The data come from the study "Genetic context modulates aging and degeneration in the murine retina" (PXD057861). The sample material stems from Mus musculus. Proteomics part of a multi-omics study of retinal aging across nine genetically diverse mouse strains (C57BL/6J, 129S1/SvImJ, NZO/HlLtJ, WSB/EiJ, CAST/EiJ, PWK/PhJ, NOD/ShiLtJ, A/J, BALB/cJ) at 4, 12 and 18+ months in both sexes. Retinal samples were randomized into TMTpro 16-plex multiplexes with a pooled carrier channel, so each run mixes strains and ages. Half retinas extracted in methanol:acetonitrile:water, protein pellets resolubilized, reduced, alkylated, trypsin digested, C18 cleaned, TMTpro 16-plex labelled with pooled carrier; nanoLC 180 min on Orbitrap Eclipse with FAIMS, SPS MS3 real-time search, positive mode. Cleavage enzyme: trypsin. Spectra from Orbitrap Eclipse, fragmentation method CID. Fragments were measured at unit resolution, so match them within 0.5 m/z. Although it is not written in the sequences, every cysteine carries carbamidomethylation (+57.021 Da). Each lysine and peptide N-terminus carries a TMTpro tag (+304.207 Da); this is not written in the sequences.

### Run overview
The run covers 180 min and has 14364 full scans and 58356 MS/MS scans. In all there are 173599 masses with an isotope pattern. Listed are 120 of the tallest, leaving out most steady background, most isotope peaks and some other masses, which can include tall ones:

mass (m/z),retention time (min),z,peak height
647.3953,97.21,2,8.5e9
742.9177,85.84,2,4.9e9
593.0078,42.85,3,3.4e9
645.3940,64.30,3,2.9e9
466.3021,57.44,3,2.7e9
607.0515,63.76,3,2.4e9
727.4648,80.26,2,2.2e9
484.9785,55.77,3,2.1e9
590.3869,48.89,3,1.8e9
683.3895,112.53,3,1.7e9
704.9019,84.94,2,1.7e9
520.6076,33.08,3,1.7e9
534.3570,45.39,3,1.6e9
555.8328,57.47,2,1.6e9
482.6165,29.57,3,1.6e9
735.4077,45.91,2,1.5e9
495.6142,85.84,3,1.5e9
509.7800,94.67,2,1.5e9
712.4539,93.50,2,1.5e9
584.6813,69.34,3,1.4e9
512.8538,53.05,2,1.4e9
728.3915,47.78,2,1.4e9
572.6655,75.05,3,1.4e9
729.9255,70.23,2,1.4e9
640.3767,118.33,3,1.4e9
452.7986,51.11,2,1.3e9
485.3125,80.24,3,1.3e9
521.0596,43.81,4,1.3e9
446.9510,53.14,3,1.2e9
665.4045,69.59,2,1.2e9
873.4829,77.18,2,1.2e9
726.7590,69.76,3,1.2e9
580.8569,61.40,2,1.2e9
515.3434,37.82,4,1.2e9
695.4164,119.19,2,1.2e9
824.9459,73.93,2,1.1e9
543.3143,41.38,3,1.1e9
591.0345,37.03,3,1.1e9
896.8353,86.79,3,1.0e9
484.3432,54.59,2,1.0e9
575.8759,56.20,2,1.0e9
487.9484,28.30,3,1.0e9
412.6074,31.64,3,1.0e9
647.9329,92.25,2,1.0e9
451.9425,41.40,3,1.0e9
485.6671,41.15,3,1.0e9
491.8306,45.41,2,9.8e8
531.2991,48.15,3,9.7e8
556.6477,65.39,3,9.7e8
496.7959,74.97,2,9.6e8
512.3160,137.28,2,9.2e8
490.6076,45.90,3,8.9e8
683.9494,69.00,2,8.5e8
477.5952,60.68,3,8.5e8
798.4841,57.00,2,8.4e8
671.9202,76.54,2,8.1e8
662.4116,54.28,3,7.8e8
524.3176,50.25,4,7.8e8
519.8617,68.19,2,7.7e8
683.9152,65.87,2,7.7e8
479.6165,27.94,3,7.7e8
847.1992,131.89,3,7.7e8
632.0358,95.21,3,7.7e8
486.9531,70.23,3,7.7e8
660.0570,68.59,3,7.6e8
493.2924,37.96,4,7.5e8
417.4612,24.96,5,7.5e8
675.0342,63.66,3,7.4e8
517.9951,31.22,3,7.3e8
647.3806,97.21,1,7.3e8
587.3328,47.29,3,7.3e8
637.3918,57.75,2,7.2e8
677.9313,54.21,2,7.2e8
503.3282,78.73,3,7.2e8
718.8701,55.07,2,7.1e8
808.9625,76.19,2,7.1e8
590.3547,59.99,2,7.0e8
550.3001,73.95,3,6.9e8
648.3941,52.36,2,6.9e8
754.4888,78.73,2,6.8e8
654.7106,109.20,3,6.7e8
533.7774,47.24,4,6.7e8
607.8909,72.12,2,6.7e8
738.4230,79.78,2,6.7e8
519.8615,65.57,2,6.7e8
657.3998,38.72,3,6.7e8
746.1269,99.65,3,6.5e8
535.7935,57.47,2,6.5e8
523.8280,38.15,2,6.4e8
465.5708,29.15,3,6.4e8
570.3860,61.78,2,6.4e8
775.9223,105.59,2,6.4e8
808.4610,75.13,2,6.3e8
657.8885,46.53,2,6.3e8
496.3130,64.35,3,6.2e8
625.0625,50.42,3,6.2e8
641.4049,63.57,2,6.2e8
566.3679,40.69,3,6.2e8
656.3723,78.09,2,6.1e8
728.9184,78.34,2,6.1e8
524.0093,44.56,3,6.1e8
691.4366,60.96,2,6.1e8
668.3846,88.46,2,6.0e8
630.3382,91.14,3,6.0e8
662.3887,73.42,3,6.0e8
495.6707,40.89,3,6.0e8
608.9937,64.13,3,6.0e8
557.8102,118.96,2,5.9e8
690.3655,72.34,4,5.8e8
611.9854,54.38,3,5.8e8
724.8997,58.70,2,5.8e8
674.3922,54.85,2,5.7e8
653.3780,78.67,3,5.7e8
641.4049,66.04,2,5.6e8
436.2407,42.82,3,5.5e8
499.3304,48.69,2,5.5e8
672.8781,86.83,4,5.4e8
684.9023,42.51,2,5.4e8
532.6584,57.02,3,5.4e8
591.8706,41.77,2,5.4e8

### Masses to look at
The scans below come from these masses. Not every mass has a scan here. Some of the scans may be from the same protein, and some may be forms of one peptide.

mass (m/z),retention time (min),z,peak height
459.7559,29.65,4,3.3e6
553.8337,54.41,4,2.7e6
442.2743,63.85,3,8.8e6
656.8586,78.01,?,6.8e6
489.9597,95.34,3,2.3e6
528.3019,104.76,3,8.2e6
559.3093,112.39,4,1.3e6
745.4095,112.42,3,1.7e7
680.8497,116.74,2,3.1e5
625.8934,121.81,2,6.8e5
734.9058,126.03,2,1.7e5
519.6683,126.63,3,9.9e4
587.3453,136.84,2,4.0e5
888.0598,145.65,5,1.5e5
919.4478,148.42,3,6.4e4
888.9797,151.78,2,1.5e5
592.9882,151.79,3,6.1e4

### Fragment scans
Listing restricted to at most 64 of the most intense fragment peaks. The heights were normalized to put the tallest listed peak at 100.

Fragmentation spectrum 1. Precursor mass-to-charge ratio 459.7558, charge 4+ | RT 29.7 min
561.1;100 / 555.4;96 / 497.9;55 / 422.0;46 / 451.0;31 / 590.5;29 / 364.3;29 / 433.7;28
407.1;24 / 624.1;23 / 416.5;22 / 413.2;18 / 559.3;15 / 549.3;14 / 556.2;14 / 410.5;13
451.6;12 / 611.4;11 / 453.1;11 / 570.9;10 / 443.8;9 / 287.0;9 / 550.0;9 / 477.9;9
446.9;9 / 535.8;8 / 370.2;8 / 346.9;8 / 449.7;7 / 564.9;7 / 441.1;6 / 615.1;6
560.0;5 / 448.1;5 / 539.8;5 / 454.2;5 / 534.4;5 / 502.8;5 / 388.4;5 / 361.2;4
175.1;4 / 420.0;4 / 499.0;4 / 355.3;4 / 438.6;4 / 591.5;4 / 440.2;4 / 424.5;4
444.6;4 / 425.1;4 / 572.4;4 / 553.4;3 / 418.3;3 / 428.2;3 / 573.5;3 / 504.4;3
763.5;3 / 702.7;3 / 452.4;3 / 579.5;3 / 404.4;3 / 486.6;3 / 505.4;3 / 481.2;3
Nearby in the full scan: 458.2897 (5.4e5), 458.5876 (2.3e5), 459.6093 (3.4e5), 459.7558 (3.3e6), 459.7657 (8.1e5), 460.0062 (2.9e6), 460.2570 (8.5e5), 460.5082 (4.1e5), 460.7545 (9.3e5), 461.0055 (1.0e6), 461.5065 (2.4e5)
Putative peptide: QKEDHQTWR
ID confidence: firm
Assignments:
561.1;100 "none" / 555.4;96 "b4++" / 497.9;55 "b3++" / 422.0;46 "y6++" / 451.0;31 "none" / 590.5;29 "y4" / 364.3;29 "y5++" / 433.7;28 "none"
407.1;24 "none" / 624.1;23 "b5++" / 416.5;22 "b5+++" / 413.2;18 "none" / 559.3;15 "none" / 549.3;14 "none" / 556.2;14 "none" / 410.5;13 "none"
451.6;12 "none" / 611.4;11 "none" / 453.1;11 "none" / 570.9;10 "none" / 443.8;9 "none" / 287.0;9 "none" / 550.0;9 "none" / 477.9;9 "none"
446.9;9 "none" / 535.8;8 "none" / 370.2;8 "none" / 346.9;8 "none" / 449.7;7 "none" / 564.9;7 "none" / 441.1;6 "none" / 615.1;6 "none"
560.0;5 "none" / 448.1;5 "none" / 539.8;5 "none" / 454.2;5 "none" / 534.4;5 "none" / 502.8;5 "none" / 388.4;5 "none" / 361.2;4 "y2"
175.1;4 "y1" / 420.0;4 "none" / 499.0;4 "none" / 355.3;4 "none" / 438.6;4 "none" / 591.5;4 "y4 M+1" / 440.2;4 "none" / 424.5;4 "none"
444.6;4 "none" / 425.1;4 "none" / 572.4;4 "none" / 553.4;3 "none" / 418.3;3 "none" / 428.2;3 "none" / 573.5;3 "none" / 504.4;3 "none"
763.5;3 "none" / 702.7;3 "none" / 452.4;3 "none" / 579.5;3 "none" / 404.4;3 "none" / 486.6;3 "none" / 505.4;3 "none" / 481.2;3 "none"

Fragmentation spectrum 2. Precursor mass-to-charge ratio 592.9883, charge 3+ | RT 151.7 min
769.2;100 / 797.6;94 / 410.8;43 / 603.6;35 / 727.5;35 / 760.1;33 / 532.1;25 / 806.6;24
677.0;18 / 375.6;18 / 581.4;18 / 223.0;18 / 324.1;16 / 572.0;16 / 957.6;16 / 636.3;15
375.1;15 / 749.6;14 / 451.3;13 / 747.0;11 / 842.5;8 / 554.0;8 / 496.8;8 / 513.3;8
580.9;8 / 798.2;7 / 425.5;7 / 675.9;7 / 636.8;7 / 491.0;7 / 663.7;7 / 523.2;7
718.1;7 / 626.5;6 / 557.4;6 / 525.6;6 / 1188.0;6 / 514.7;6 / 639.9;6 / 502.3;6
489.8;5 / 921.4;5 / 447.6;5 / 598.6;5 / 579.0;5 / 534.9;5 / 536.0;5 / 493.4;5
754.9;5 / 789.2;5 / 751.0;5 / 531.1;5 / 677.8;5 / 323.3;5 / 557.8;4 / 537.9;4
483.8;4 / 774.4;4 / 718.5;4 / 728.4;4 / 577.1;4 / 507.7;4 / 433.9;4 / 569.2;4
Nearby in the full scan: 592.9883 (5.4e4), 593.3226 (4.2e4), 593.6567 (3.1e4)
Putative peptide: AIFLADGNVFTTGF
ID confidence: good
Assignments:
769.2;100 "b12-H2O++" / 797.6;94 "b13-H2O++" / 410.8;43 "b5++" / 603.6;35 "b9++" / 727.5;35 "b11++" / 760.1;33 "none" / 532.1;25 "none" / 806.6;24 "b13++"
677.0;18 "b10++" / 375.6;18 "none" / 581.4;18 "none" / 223.0;18 "y2" / 324.1;16 "y3" / 572.0;16 "none" / 957.6;16 "y9" / 636.3;15 "b3"
375.1;15 "none" / 749.6;14 "b4" / 451.3;13 "none" / 747.0;11 "none" / 842.5;8 "y8" / 554.0;8 "b8++" / 496.8;8 "b7++" / 513.3;8 "none"
580.9;8 "none" / 798.2;7 "none" / 425.5;7 "none" / 675.9;7 "none" / 636.8;7 "none" / 491.0;7 "none" / 663.7;7 "none" / 523.2;7 "none"
718.1;7 "none" / 626.5;6 "none" / 557.4;6 "none" / 525.6;6 "none" / 1188.0;6 "none" / 514.7;6 "none" / 639.9;6 "none" / 502.3;6 "none"
489.8;5 "none" / 921.4;5 "none" / 447.6;5 "none" / 598.6;5 "none" / 579.0;5 "none" / 534.9;5 "none" / 536.0;5 "none" / 493.4;5 "none"
754.9;5 "none" / 789.2;5 "none" / 751.0;5 "none" / 531.1;5 "none" / 677.8;5 "none" / 323.3;5 "none" / 557.8;4 "none" / 537.9;4 "none"
483.8;4 "none" / 774.4;4 "none" / 718.5;4 "none" / 728.4;4 "none" / 577.1;4 "none" / 507.7;4 "none" / 433.9;4 "none" / 569.2;4 "none"

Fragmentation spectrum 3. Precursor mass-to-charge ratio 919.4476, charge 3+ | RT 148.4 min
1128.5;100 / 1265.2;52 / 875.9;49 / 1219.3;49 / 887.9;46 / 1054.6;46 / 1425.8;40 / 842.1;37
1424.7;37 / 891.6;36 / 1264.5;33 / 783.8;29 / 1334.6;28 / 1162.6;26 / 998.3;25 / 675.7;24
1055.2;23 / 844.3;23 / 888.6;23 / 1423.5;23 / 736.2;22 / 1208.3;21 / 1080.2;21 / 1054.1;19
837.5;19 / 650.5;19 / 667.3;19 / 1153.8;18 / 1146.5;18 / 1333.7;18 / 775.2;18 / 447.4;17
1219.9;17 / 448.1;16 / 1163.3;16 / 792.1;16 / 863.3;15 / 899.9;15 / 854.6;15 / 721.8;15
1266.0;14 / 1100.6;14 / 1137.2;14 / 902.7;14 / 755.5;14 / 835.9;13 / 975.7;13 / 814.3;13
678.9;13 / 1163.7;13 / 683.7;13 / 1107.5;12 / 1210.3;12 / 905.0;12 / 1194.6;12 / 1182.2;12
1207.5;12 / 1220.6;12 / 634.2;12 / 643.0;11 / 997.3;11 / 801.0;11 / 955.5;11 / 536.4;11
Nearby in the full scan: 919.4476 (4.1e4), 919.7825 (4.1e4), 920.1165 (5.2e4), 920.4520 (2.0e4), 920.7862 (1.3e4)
Putative peptide: unknown

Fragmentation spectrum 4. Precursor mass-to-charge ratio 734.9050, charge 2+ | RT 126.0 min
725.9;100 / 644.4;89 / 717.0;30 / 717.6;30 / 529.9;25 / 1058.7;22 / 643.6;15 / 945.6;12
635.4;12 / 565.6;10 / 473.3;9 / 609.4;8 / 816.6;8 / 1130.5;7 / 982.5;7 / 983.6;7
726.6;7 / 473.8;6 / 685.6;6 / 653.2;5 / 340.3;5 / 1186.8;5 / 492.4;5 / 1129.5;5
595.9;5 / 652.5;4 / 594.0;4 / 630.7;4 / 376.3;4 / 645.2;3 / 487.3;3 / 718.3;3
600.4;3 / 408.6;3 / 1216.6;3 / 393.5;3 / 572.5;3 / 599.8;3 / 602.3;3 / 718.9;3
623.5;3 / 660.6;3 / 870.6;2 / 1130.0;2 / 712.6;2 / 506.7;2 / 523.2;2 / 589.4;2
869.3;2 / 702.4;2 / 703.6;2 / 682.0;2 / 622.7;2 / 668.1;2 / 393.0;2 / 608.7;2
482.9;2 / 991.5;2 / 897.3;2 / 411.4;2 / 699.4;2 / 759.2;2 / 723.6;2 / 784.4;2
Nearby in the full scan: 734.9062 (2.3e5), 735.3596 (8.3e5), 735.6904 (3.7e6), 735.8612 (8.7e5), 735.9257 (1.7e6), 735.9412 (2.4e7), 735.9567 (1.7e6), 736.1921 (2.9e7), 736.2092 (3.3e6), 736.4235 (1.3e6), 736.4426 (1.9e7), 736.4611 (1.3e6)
Putative peptide: GPILMELQTY
ID confidence: firm
Assignments:
725.9;100 "prec-H2O++" / 644.4;89 "none" / 717.0;30 "none" / 717.6;30 "none" / 529.9;25 "none" / 1058.7;22 "b7" / 643.6;15 "none" / 945.6;12 "b6"
635.4;12 "y5-H2O" / 565.6;10 "none" / 473.3;9 "none" / 609.4;8 "none" / 816.6;8 "b5" / 1130.5;7 "none" / 982.5;7 "none" / 983.6;7 "none"
726.6;7 "none" / 473.8;6 "none" / 685.6;6 "b4" / 653.2;5 "none" / 340.3;5 "none" / 1186.8;5 "b8" / 492.4;5 "none" / 1129.5;5 "none"
595.9;5 "none" / 652.5;4 "none" / 594.0;4 "none" / 630.7;4 "none" / 376.3;4 "none" / 645.2;3 "none" / 487.3;3 "none" / 718.3;3 "none"
600.4;3 "none" / 408.6;3 "none" / 1216.6;3 "none" / 393.5;3 "none" / 572.5;3 "b3" / 599.8;3 "none" / 602.3;3 "none" / 718.9;3 "none"
623.5;3 "none" / 660.6;3 "none" / 870.6;2 "none" / 1130.0;2 "none" / 712.6;2 "none" / 506.7;2 "none" / 523.2;2 "none" / 589.4;2 "none"
869.3;2 "none" / 702.4;2 "none" / 703.6;2 "none" / 682.0;2 "none" / 622.7;2 "none" / 668.1;2 "none" / 393.0;2 "none" / 608.7;2 "none"
482.9;2 "none" / 991.5;2 "none" / 897.3;2 "none" / 411.4;2 "none" / 699.4;2 "none" / 759.2;2 "none" / 723.6;2 "none" / 784.4;2 "y6"

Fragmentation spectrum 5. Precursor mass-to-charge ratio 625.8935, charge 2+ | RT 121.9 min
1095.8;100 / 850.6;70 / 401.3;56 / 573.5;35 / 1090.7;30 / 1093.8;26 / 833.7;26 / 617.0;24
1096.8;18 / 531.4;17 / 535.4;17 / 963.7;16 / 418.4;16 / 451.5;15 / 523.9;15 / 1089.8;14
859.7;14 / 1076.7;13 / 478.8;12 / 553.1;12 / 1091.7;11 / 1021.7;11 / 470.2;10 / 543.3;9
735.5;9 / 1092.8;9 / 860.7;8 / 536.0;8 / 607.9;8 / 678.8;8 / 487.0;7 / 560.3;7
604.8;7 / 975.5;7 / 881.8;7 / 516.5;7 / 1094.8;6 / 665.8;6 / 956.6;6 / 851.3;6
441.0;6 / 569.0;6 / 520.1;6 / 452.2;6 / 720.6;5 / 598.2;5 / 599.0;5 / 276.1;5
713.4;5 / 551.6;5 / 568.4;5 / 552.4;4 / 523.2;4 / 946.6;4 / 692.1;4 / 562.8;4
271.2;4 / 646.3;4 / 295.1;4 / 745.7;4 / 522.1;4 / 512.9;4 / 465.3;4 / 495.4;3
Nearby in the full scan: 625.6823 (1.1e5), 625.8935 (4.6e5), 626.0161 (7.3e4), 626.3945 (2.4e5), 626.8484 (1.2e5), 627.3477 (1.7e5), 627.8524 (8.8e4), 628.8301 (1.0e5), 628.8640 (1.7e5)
Putative peptide: LLFGDLLR
ID confidence: firm
Assignments:
1095.8;100 "none" / 850.6;70 "b5" / 401.3;56 "y3" / 573.5;35 "y5" / 1090.7;30 "none" / 1093.8;26 "none" / 833.7;26 "none" / 617.0;24 "prec-H2O++"
1096.8;18 "none" / 531.4;17 "b2" / 535.4;17 "none" / 963.7;16 "b6" / 418.4;16 "b1" / 451.5;15 "none" / 523.9;15 "none" / 1089.8;14 "none"
859.7;14 "none" / 1076.7;13 "b7" / 478.8;12 "none" / 553.1;12 "none" / 1091.7;11 "none" / 1021.7;11 "none" / 470.2;10 "none" / 543.3;9 "none"
735.5;9 "b4" / 1092.8;9 "none" / 860.7;8 "none" / 536.0;8 "none" / 607.9;8 "none" / 678.8;8 "none" / 487.0;7 "none" / 560.3;7 "none"
604.8;7 "none" / 975.5;7 "none" / 881.8;7 "none" / 516.5;7 "y4" / 1094.8;6 "none" / 665.8;6 "none" / 956.6;6 "none" / 851.3;6 "none"
441.0;6 "none" / 569.0;6 "none" / 520.1;6 "none" / 452.2;6 "none" / 720.6;5 "y6" / 598.2;5 "none" / 599.0;5 "none" / 276.1;5 "none"
713.4;5 "none" / 551.6;5 "none" / 568.4;5 "none" / 552.4;4 "none" / 523.2;4 "none" / 946.6;4 "none" / 692.1;4 "none" / 562.8;4 "none"
271.2;4 "y2-NH3" / 646.3;4 "none" / 295.1;4 "none" / 745.7;4 "none" / 522.1;4 "none" / 512.9;4 "none" / 465.3;4 "none" / 495.4;3 "none"

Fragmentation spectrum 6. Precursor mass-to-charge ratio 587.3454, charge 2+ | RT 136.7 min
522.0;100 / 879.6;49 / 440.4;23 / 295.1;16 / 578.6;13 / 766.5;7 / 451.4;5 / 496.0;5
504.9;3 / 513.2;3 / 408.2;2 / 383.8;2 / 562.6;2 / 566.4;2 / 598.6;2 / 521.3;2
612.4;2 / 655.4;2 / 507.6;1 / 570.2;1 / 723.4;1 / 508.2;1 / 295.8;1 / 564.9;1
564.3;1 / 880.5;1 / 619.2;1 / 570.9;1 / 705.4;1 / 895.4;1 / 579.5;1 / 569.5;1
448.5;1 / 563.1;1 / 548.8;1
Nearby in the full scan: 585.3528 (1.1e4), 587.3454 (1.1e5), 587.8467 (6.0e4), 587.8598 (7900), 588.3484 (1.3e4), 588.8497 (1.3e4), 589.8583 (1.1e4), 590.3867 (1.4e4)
Putative peptide: GSIGFLYL
ID confidence: firm
Assignments:
522.0;100 "none" / 879.6;49 "b6" / 440.4;23 "none" / 295.1;16 "y2" / 578.6;13 "prec-H2O++" / 766.5;7 "b5" / 451.4;5 "none" / 496.0;5 "none"
504.9;3 "none" / 513.2;3 "none" / 408.2;2 "y3" / 383.8;2 "none" / 562.6;2 "b3" / 566.4;2 "none" / 598.6;2 "none" / 521.3;2 "none"
612.4;2 "none" / 655.4;2 "none" / 507.6;1 "none" / 570.2;1 "none" / 723.4;1 "none" / 508.2;1 "none" / 295.8;1 "none" / 564.9;1 "none"
564.3;1 "none" / 880.5;1 "b6 M+1" / 619.2;1 "none" / 570.9;1 "none" / 705.4;1 "none" / 895.4;1 "none" / 579.5;1 "none" / 569.5;1 "none"
448.5;1 "none" / 563.1;1 "none" / 548.8;1 "none"

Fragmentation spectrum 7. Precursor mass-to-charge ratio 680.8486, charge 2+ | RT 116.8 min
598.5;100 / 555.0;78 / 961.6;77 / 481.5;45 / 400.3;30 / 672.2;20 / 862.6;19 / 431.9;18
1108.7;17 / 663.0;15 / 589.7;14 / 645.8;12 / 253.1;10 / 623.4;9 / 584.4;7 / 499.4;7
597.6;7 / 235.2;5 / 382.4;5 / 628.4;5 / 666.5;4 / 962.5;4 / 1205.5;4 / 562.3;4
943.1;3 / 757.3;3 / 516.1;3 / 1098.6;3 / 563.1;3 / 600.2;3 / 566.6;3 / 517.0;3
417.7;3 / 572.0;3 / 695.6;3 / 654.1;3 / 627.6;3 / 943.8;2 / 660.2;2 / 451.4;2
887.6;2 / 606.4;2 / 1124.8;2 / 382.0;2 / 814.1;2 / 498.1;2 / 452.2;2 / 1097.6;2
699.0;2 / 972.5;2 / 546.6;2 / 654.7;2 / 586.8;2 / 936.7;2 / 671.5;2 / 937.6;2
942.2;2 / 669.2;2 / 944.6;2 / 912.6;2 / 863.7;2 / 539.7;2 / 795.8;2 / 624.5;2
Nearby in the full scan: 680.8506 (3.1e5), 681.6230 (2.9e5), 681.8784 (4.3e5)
Putative peptide: SCNPVVFSF
ID confidence: firm
Assignments:
598.5;100 "y5" / 555.0;78 "none" / 961.6;77 "b6" / 481.5;45 "none" / 400.3;30 "y3" / 672.2;20 "prec-H2O++" / 862.6;19 "b5" / 431.9;18 "none"
1108.7;17 "b7" / 663.0;15 "none" / 589.7;14 "none" / 645.8;12 "none" / 253.1;10 "y2" / 623.4;9 "none" / 584.4;7 "none" / 499.4;7 "y4"
597.6;7 "none" / 235.2;5 "y2-H2O" / 382.4;5 "none" / 628.4;5 "none" / 666.5;4 "b3" / 962.5;4 "b6 M+1" / 1205.5;4 "none" / 562.3;4 "none"
943.1;3 "none" / 757.3;3 "none" / 516.1;3 "none" / 1098.6;3 "none" / 563.1;3 "none" / 600.2;3 "none" / 566.6;3 "none" / 517.0;3 "none"
417.7;3 "none" / 572.0;3 "none" / 695.6;3 "y6" / 654.1;3 "none" / 627.6;3 "none" / 943.8;2 "none" / 660.2;2 "none" / 451.4;2 "none"
887.6;2 "none" / 606.4;2 "none" / 1124.8;2 "none" / 382.0;2 "none" / 814.1;2 "none" / 498.1;2 "none" / 452.2;2 "none" / 1097.6;2 "none"
699.0;2 "none" / 972.5;2 "none" / 546.6;2 "none" / 654.7;2 "none" / 586.8;2 "none" / 936.7;2 "none" / 671.5;2 "none" / 937.6;2 "none"
942.2;2 "none" / 669.2;2 "none" / 944.6;2 "none" / 912.6;2 "none" / 863.7;2 "b5 M+1" / 539.7;2 "none" / 795.8;2 "none" / 624.5;2 "none"

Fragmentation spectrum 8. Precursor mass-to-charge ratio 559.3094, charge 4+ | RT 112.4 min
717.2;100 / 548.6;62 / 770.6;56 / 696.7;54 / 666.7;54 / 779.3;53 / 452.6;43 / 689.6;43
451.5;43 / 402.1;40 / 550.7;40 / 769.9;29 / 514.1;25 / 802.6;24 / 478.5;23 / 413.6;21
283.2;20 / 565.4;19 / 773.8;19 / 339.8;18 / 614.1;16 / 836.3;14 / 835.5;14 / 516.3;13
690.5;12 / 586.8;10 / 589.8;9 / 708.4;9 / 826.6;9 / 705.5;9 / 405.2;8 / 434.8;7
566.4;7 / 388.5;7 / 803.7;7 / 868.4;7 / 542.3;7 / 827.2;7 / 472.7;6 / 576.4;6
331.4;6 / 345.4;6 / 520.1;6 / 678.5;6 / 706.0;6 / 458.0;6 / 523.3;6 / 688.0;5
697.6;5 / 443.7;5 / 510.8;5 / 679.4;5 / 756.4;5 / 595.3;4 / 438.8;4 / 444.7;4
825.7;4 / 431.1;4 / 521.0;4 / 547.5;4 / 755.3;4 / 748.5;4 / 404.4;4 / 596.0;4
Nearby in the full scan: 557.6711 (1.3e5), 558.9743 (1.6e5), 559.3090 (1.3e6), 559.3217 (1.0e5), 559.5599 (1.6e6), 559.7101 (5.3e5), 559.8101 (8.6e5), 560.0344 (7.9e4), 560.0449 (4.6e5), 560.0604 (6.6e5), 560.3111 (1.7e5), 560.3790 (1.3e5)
Putative peptide: VDGLLTCCSVFINK
ID confidence: firm
Assignments:
717.2;100 "y9++" / 548.6;62 "a3" / 770.6;56 "none" / 696.7;54 "b10-H2O++" / 666.7;54 "y8++" / 779.3;53 "b11++" / 452.6;43 "none" / 689.6;43 "b4"
451.5;43 "y1" / 402.1;40 "none" / 550.7;40 "none" / 769.9;29 "none" / 514.1;25 "none" / 802.6;24 "b5" / 478.5;23 "none" / 413.6;21 "y4++"
283.2;20 "y2++" / 565.4;19 "y2" / 773.8;19 "y10++" / 339.8;18 "y3++" / 614.1;16 "none" / 836.3;14 "none" / 835.5;14 "b12++" / 516.3;13 "none"
690.5;12 "b4 M+1" / 586.8;10 "y7++" / 589.8;9 "none" / 708.4;9 "none" / 826.6;9 "b12-H2O++" / 705.5;9 "b10++" / 405.2;8 "none" / 434.8;7 "none"
566.4;7 "y2 M+1" / 388.5;7 "none" / 803.7;7 "b5 M+1" / 868.4;7 "none" / 542.3;7 "none" / 827.2;7 "none" / 472.7;6 "none" / 576.4;6 "b3"
331.4;6 "none" / 345.4;6 "none" / 520.1;6 "none" / 678.5;6 "y3" / 706.0;6 "none" / 458.0;6 "none" / 523.3;6 "none" / 688.0;5 "none"
697.6;5 "none" / 443.7;5 "none" / 510.8;5 "none" / 679.4;5 "none" / 756.4;5 "none" / 595.3;4 "none" / 438.8;4 "none" / 444.7;4 "none"
825.7;4 "y4" / 431.1;4 "none" / 521.0;4 "none" / 547.5;4 "y2-H2O" / 755.3;4 "none" / 748.5;4 "none" / 404.4;4 "b1" / 596.0;4 "none"

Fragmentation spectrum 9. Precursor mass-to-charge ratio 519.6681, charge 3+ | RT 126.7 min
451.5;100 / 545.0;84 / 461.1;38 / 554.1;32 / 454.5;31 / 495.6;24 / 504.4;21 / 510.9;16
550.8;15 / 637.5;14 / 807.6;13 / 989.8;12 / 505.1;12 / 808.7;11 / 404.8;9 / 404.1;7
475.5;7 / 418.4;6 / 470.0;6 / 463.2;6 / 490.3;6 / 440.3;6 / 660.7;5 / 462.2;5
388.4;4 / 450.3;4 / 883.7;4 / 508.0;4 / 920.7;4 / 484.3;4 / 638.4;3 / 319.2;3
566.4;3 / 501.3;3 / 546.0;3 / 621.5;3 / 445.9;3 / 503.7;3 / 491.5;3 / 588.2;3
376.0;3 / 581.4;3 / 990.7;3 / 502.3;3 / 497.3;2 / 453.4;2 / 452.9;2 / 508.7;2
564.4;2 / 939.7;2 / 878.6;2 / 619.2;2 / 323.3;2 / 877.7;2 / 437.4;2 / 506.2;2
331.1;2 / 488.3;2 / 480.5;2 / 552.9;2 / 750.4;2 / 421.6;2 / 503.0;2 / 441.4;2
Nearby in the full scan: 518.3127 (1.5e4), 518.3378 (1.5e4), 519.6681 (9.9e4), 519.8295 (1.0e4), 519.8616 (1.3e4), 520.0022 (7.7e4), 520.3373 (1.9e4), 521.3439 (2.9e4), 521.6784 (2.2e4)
Putative peptide: LLEFLSVK
ID confidence: firm
Assignments:
451.5;100 "y1" / 545.0;84 "b7-H2O++" / 461.1;38 "b5++" / 554.1;32 "b7++" / 454.5;31 "none" / 495.6;24 "b6-H2O++" / 504.4;21 "b6++" / 510.9;16 "none"
550.8;15 "none" / 637.5;14 "y3" / 807.6;13 "b4" / 989.8;12 "b6-H2O" / 505.1;12 "none" / 808.7;11 "none" / 404.8;9 "none" / 404.1;7 "none"
475.5;7 "none" / 418.4;6 "b1" / 470.0;6 "none" / 463.2;6 "none" / 490.3;6 "none" / 440.3;6 "none" / 660.7;5 "b3" / 462.2;5 "none"
388.4;4 "none" / 450.3;4 "none" / 883.7;4 "none" / 508.0;4 "none" / 920.7;4 "b5" / 484.3;4 "none" / 638.4;3 "y3 M+1" / 319.2;3 "none"
566.4;3 "none" / 501.3;3 "none" / 546.0;3 "none" / 621.5;3 "none" / 445.9;3 "none" / 503.7;3 "none" / 491.5;3 "none" / 588.2;3 "none"
376.0;3 "y4++" / 581.4;3 "none" / 990.7;3 "b6-H2O M+1" / 502.3;3 "none" / 497.3;2 "none" / 453.4;2 "none" / 452.9;2 "none" / 508.7;2 "none"
564.4;2 "none" / 939.7;2 "none" / 878.6;2 "none" / 619.2;2 "none" / 323.3;2 "none" / 877.7;2 "none" / 437.4;2 "none" / 506.2;2 "none"
331.1;2 "none" / 488.3;2 "none" / 480.5;2 "none" / 552.9;2 "none" / 750.4;2 "none" / 421.6;2 "none" / 503.0;2 "none" / 441.4;2 "none"

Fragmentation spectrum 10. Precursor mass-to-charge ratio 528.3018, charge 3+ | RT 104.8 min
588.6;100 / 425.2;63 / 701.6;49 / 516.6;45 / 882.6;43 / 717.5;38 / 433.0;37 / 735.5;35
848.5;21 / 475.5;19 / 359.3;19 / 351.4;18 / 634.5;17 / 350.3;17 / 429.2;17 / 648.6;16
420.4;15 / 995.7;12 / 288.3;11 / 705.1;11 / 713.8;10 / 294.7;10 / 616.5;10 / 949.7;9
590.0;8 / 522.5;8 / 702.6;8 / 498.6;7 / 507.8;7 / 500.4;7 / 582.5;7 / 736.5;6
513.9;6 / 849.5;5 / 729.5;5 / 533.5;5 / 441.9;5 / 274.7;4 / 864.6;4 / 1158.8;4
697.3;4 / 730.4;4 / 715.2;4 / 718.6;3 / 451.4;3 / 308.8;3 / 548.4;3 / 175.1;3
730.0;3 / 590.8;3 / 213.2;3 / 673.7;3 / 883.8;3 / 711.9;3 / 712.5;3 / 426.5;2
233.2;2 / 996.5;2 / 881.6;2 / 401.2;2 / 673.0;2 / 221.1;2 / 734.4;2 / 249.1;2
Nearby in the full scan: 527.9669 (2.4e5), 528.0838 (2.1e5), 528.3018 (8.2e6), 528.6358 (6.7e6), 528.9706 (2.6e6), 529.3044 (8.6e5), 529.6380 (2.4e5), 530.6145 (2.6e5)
Putative peptide: DLTTFLYHLR
ID confidence: firm
Assignments:
588.6;100 "y4" / 425.2;63 "y6++ or y3" / 701.6;49 "y5" / 516.6;45 "none" / 882.6;43 "b5" / 717.5;38 "b4-H2O" / 433.0;37 "b5-H2O++" / 735.5;35 "b4"
848.5;21 "y6" / 475.5;19 "y7++" / 359.3;19 "none" / 351.4;18 "y5++" / 634.5;17 "b3" / 350.3;17 "none" / 429.2;17 "none" / 648.6;16 "b8++"
420.4;15 "b1" / 995.7;12 "b6" / 288.3;11 "y2" / 705.1;11 "b9++" / 713.8;10 "none" / 294.7;10 "y4++" / 616.5;10 "b3-H2O" / 949.7;9 "y7"
590.0;8 "none" / 522.5;8 "none" / 702.6;8 "y5 M+1" / 498.6;7 "b6++" / 507.8;7 "none" / 500.4;7 "none" / 582.5;7 "y9++" / 736.5;6 "b4 M+1"
513.9;6 "none" / 849.5;5 "y6 M+1" / 729.5;5 "none" / 533.5;5 "b2" / 441.9;5 "b5++" / 274.7;4 "none" / 864.6;4 "b5-H2O" / 1158.8;4 "b7"
697.3;4 "none" / 730.4;4 "none" / 715.2;4 "none" / 718.6;3 "b4-H2O M+1" / 451.4;3 "none" / 308.8;3 "none" / 548.4;3 "none" / 175.1;3 "none"
730.0;3 "none" / 590.8;3 "none" / 213.2;3 "none" / 673.7;3 "none" / 883.8;3 "b5 M+1" / 711.9;3 "none" / 712.5;3 "none" / 426.5;2 "none"
233.2;2 "none" / 996.5;2 "b6 M+1" / 881.6;2 "none" / 401.2;2 "none" / 673.0;2 "none" / 221.1;2 "none" / 734.4;2 "none" / 249.1;2 "none"

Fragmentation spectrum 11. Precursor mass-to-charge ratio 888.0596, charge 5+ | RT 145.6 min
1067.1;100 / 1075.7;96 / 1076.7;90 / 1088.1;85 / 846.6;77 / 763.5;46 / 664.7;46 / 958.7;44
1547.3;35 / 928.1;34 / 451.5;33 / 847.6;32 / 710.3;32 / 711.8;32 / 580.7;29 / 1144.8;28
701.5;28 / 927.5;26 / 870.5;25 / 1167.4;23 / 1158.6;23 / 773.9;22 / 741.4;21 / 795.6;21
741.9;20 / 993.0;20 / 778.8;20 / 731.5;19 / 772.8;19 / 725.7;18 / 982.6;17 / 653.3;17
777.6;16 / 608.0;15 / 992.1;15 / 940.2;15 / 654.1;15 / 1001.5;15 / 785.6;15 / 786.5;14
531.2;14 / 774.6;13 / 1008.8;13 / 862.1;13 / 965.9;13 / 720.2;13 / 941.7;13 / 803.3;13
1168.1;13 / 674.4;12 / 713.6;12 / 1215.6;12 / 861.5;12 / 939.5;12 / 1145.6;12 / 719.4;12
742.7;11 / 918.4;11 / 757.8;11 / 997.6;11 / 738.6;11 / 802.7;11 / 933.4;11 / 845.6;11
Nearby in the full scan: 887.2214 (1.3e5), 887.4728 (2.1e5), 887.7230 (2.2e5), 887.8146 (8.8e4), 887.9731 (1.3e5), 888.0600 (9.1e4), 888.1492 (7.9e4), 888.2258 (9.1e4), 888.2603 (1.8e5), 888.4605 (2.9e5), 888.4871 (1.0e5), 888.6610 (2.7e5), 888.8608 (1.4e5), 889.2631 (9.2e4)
Putative peptide: IISLDPSDCLQPLSMQALPAQPESLCIVEMGGTEK
ID confidence: good
Assignments:
1067.1;100 "none" / 1075.7;96 "y17++" / 1076.7;90 "none" / 1088.1;85 "none" / 846.6;77 "b5" / 763.5;46 "none" / 664.7;46 "none" / 958.7;44 "none"
1547.3;35 "none" / 928.1;34 "none" / 451.5;33 "y1" / 847.6;32 "b5 M+1" / 710.3;32 "b10++" / 711.8;32 "none" / 580.7;29 "y2" / 1144.8;28 "none"
701.5;28 "none" / 927.5;26 "none" / 870.5;25 "none" / 1167.4;23 "none" / 1158.6;23 "none" / 773.9;22 "none" / 741.4;21 "none" / 795.6;21 "y5"
741.9;20 "none" / 993.0;20 "none" / 778.8;20 "none" / 731.5;19 "b4" / 772.8;19 "none" / 725.7;18 "none" / 982.6;17 "none" / 653.3;17 "none"
777.6;16 "y5-H2O" / 608.0;15 "none" / 992.1;15 "none" / 940.2;15 "none" / 654.1;15 "none" / 1001.5;15 "none" / 785.6;15 "none" / 786.5;14 "none"
531.2;14 "none" / 774.6;13 "none" / 1008.8;13 "none" / 862.1;13 "none" / 965.9;13 "none" / 720.2;13 "none" / 941.7;13 "none" / 803.3;13 "none"
1168.1;13 "y19++" / 674.4;12 "none" / 713.6;12 "b4-H2O" / 1215.6;12 "none" / 861.5;12 "none" / 939.5;12 "none" / 1145.6;12 "none" / 719.4;12 "none"
742.7;11 "none" / 918.4;11 "none" / 757.8;11 "none" / 997.6;11 "none" / 738.6;11 "y4" / 802.7;11 "none" / 933.4;11 "none" / 845.6;11 "none"

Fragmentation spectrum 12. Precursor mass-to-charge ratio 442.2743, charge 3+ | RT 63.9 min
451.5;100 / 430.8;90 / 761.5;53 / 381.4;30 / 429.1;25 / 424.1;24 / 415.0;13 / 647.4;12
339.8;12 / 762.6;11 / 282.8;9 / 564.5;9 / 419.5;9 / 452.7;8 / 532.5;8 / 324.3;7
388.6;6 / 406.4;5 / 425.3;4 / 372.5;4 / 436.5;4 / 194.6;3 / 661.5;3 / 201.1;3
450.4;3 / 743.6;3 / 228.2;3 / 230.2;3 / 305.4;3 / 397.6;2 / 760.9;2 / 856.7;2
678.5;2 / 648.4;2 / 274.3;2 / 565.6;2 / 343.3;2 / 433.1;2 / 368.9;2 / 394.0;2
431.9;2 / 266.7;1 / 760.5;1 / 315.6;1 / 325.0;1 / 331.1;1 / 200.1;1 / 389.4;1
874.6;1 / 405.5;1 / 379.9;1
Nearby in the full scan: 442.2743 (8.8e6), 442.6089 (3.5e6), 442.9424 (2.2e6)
Putative peptide: NLGDGLK
ID confidence: tentative
Also possible: NLDGGLK, speculative
Assignments (best match):
451.5;100 "y1" / 430.8;90 "none" / 761.5;53 "b5" / 381.4;30 "b5++" / 429.1;25 "b6-H2O++" / 424.1;24 "none" / 415.0;13 "none" / 647.4;12 "none"
339.8;12 "none" / 762.6;11 "b5 M+1" / 282.8;9 "y2++" / 564.5;9 "y2" / 419.5;9 "b1" / 452.7;8 "y1 M+1" / 532.5;8 "b2" / 324.3;7 "none"
388.6;6 "none" / 406.4;5 "none" / 425.3;4 "none" / 372.5;4 "b5-H2O++" / 436.5;4 "prec-H2O+++" / 194.6;3 "none" / 661.5;3 "none" / 201.1;3 "none"
450.4;3 "none" / 743.6;3 "b5-H2O" / 228.2;3 "none" / 230.2;3 "none" / 305.4;3 "none" / 397.6;2 "y5++" / 760.9;2 "none" / 856.7;2 "none"
678.5;2 "none" / 648.4;2 "none" / 274.3;2 "none" / 565.6;2 "y2 M+1" / 343.3;2 "none" / 433.1;2 "none" / 368.9;2 "none" / 394.0;2 "none"
431.9;2 "none" / 266.7;1 "none" / 760.5;1 "none" / 315.6;1 "none" / 325.0;1 "none" / 331.1;1 "none" / 200.1;1 "none" / 389.4;1 "none"
874.6;1 "b6" / 405.5;1 "none" / 379.9;1 "none"

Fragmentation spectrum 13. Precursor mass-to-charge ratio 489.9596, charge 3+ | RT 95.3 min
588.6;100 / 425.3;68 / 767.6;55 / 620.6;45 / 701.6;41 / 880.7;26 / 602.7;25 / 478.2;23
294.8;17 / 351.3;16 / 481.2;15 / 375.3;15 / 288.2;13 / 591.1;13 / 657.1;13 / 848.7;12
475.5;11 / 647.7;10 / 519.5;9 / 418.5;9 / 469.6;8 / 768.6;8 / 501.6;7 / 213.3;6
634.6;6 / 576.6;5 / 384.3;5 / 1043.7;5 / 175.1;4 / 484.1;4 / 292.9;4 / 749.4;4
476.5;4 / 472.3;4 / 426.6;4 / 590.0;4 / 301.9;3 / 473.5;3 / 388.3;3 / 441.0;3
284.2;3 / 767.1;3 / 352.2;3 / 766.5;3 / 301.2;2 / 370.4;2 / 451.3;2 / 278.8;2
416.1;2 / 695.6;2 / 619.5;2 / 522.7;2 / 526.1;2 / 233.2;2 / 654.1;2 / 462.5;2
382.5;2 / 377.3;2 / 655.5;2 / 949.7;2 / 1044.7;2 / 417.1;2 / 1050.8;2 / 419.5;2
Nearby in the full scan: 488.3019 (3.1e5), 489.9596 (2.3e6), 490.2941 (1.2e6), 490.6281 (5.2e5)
Compared with scan 10, the neutral mass is about 115.03 Da lighter. Recurring here: scan 10's y2, y4, y4++, y5, y6, y7 and y7++. Shifted by that mass, divided by the ion's charge: that scan's b2 to 418.5 (b1 here), b3 to 519.5 (b2 here), b4 to 620.6 (b3 here), b5 to 767.6 (b4 here), b5++ to 384.3 (b4++ here).
Putative peptide: LTTFLYHLR
ID confidence: firm
Assignments:
588.6;100 "y4" / 425.3;68 "none" / 767.6;55 "b4" / 620.6;45 "b3" / 701.6;41 "y5" / 880.7;26 "b5" / 602.7;25 "none" / 478.2;23 "none"
294.8;17 "y4++" / 351.3;16 "y5++ or y8+++" / 481.2;15 "none" / 375.3;15 "b4-H2O++" / 288.2;13 "y2" / 591.1;13 "b7++" / 657.1;13 "none" / 848.7;12 "y6"
475.5;11 "y7++" / 647.7;10 "b8++" / 519.5;9 "b2" / 418.5;9 "b1" / 469.6;8 "none" / 768.6;8 "b4 M+1" / 501.6;7 "b2-H2O" / 213.3;6 "y3++"
634.6;6 "none" / 576.6;5 "none" / 384.3;5 "b4++" / 1043.7;5 "b6" / 175.1;4 "none" / 484.1;4 "none" / 292.9;4 "none" / 749.4;4 "none"
476.5;4 "none" / 472.3;4 "none" / 426.6;4 "none" / 590.0;4 "none" / 301.9;3 "none" / 473.5;3 "none" / 388.3;3 "none" / 441.0;3 "b5++"
284.2;3 "none" / 767.1;3 "none" / 352.2;3 "none" / 766.5;3 "none" / 301.2;2 "none" / 370.4;2 "none" / 451.3;2 "none" / 278.8;2 "none"
416.1;2 "none" / 695.6;2 "none" / 619.5;2 "none" / 522.7;2 "b6++" / 526.1;2 "y8++" / 233.2;2 "none" / 654.1;2 "none" / 462.5;2 "none"
382.5;2 "none" / 377.3;2 "none" / 655.5;2 "none" / 949.7;2 "y7" / 1044.7;2 "b6 M+1" / 417.1;2 "none" / 1050.8;2 "y8" / 419.5;2 "b1 M+1"

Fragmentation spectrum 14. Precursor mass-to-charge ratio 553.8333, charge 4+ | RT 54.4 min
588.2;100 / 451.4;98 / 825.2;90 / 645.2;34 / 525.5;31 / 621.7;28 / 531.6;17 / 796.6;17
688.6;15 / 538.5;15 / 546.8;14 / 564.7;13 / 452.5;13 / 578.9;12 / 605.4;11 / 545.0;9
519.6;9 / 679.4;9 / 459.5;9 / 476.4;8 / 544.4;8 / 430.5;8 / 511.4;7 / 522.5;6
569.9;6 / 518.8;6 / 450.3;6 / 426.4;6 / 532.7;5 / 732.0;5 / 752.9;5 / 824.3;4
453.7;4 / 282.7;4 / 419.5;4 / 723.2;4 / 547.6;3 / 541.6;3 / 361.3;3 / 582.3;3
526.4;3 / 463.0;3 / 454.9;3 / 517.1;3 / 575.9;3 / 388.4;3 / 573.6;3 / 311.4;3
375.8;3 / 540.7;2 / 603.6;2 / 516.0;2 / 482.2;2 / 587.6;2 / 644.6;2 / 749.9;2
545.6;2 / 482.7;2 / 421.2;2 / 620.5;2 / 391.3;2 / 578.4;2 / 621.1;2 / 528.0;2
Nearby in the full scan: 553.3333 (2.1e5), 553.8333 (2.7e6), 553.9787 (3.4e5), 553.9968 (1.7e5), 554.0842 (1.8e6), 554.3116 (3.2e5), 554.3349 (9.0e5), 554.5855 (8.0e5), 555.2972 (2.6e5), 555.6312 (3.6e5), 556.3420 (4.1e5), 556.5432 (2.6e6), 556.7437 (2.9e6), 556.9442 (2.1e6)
Putative peptide: NKGPSPVSSEGIK
ID confidence: firm
Assignments:
588.2;100 "none" / 451.4;98 "y1" / 825.2;90 "b11++" / 645.2;34 "b7++" / 525.5;31 "none" / 621.7;28 "y3" / 531.6;17 "none" / 796.6;17 "b10++"
688.6;15 "b8++" / 538.5;15 "none" / 546.8;14 "none" / 564.7;13 "y2" / 452.5;13 "y1 M+1" / 578.9;12 "none" / 605.4;11 "none" / 545.0;9 "none"
519.6;9 "none" / 679.4;9 "none" / 459.5;9 "none" / 476.4;8 "none" / 544.4;8 "none" / 430.5;8 "none" / 511.4;7 "none" / 522.5;6 "none"
569.9;6 "none" / 518.8;6 "none" / 450.3;6 "none" / 426.4;6 "none" / 532.7;5 "none" / 732.0;5 "none" / 752.9;5 "none" / 824.3;4 "none"
453.7;4 "none" / 282.7;4 "none" / 419.5;4 "none" / 723.2;4 "none" / 547.6;3 "none" / 541.6;3 "none" / 361.3;3 "none" / 582.3;3 "none"
526.4;3 "none" / 463.0;3 "y6++" / 454.9;3 "none" / 517.1;3 "none" / 575.9;3 "none" / 388.4;3 "none" / 573.6;3 "none" / 311.4;3 "none"
375.8;3 "none" / 540.7;2 "none" / 603.6;2 "none" / 516.0;2 "none" / 482.2;2 "none" / 587.6;2 "none" / 644.6;2 "none" / 749.9;2 "none"
545.6;2 "none" / 482.7;2 "none" / 421.2;2 "none" / 620.5;2 "none" / 391.3;2 "none" / 578.4;2 "none" / 621.1;2 "none" / 528.0;2 "none"

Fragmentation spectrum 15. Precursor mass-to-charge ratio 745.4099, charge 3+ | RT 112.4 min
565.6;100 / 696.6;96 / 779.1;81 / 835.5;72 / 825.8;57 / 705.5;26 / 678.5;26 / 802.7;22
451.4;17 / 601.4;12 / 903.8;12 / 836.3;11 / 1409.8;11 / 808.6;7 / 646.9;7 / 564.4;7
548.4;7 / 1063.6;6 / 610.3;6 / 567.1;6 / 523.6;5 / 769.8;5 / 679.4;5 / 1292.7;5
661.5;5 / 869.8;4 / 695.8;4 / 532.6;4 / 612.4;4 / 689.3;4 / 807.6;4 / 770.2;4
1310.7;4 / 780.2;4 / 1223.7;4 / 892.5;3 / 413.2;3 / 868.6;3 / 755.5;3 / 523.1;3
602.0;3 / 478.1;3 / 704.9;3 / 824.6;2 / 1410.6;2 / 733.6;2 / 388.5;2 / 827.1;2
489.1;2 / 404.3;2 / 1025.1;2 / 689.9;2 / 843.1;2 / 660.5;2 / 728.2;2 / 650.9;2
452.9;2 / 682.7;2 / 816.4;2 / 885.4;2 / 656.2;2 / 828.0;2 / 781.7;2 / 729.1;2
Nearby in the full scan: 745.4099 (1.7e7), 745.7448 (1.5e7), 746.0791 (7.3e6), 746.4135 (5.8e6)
The same neutral mass as scan 8, at another charge and at about the same time. Recurring here: scan 8's b5, b10++, b11++, b12++, y1, y2, y3 and y4.
Putative peptide: VDGLLTCCSVFINK
ID confidence: firm
Assignments:
565.6;100 "y2" / 696.6;96 "b10-H2O++" / 779.1;81 "b11++" / 835.5;72 "b12++" / 825.8;57 "y4" / 705.5;26 "b10++" / 678.5;26 "y3" / 802.7;22 "b5"
451.4;17 "y1" / 601.4;12 "none" / 903.8;12 "b6" / 836.3;11 "none" / 1409.8;11 "b10" / 808.6;7 "y4-NH3" / 646.9;7 "none" / 564.4;7 "none"
548.4;7 "none" / 1063.6;6 "b7" / 610.3;6 "none" / 567.1;6 "none" / 523.6;5 "none" / 769.8;5 "none" / 679.4;5 "y3 M+1" / 1292.7;5 "b9-H2O"
661.5;5 "none" / 869.8;4 "none" / 695.8;4 "none" / 532.6;4 "b7++" / 612.4;4 "none" / 689.3;4 "none" / 807.6;4 "y4-H2O" / 770.2;4 "none"
1310.7;4 "b9" / 780.2;4 "none" / 1223.7;4 "b8" / 892.5;3 "none" / 413.2;3 "none" / 868.6;3 "none" / 755.5;3 "none" / 523.1;3 "none"
602.0;3 "none" / 478.1;3 "none" / 704.9;3 "none" / 824.6;2 "none" / 1410.6;2 "none" / 733.6;2 "none" / 388.5;2 "none" / 827.1;2 "none"
489.1;2 "none" / 404.3;2 "b1" / 1025.1;2 "none" / 689.9;2 "none" / 843.1;2 "none" / 660.5;2 "none" / 728.2;2 "none" / 650.9;2 "none"
452.9;2 "none" / 682.7;2 "none" / 816.4;2 "none" / 885.4;2 "none" / 656.2;2 "none" / 828.0;2 "none" / 781.7;2 "none" / 729.1;2 "none"

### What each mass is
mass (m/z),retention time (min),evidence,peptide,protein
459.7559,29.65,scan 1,QKEDHQTWR,Slc12a5
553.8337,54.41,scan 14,NKGPSPVSSEGIK,Slc12a5
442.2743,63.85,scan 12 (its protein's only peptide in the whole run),NLGDGLK (uncertain),"Ccdc66, if the peptide is right (rests on one peptide)"
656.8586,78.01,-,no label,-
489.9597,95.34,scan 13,LTTFLYHLR,Slc12a5
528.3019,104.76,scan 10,DLTTFLYHLR,Slc12a5
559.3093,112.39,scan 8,VDGLLTCCSVFINK,Ddah1
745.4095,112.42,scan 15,VDGLLTCCSVFINK,Ddah1
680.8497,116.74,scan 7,SCNPVVFSF,Dmxl2
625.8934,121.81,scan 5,LLFGDLLR,Dync2h1
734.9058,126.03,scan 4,GPILMELQTY,Pdha1
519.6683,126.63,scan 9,LLEFLSVK,Eif3e
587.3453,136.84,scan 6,GSIGFLYL,Sf3b3
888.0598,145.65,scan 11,IISLDPSDCLQPLSMQALPAQPESLCIVEMGGTEK,Sf3b3
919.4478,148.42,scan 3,no label,-
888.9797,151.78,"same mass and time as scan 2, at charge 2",AIFLADGNVFTTGF,Coro1c
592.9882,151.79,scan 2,AIFLADGNVFTTGF,Coro1c

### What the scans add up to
- Scans 1, 10, 13 and 14: 4 peptides of Solute carrier family 12 member 5 (Slc12a5, Q91V14). These scans cover residues 804-812, 897-906 and 1040-1052 of its 1138 residues.
- Scans 6 and 11: 2 peptides of Splicing factor 3B subunit 3 (Sf3b3, Q921M3). These scans cover residues 616-650 and 658-665 of its 1217 residues.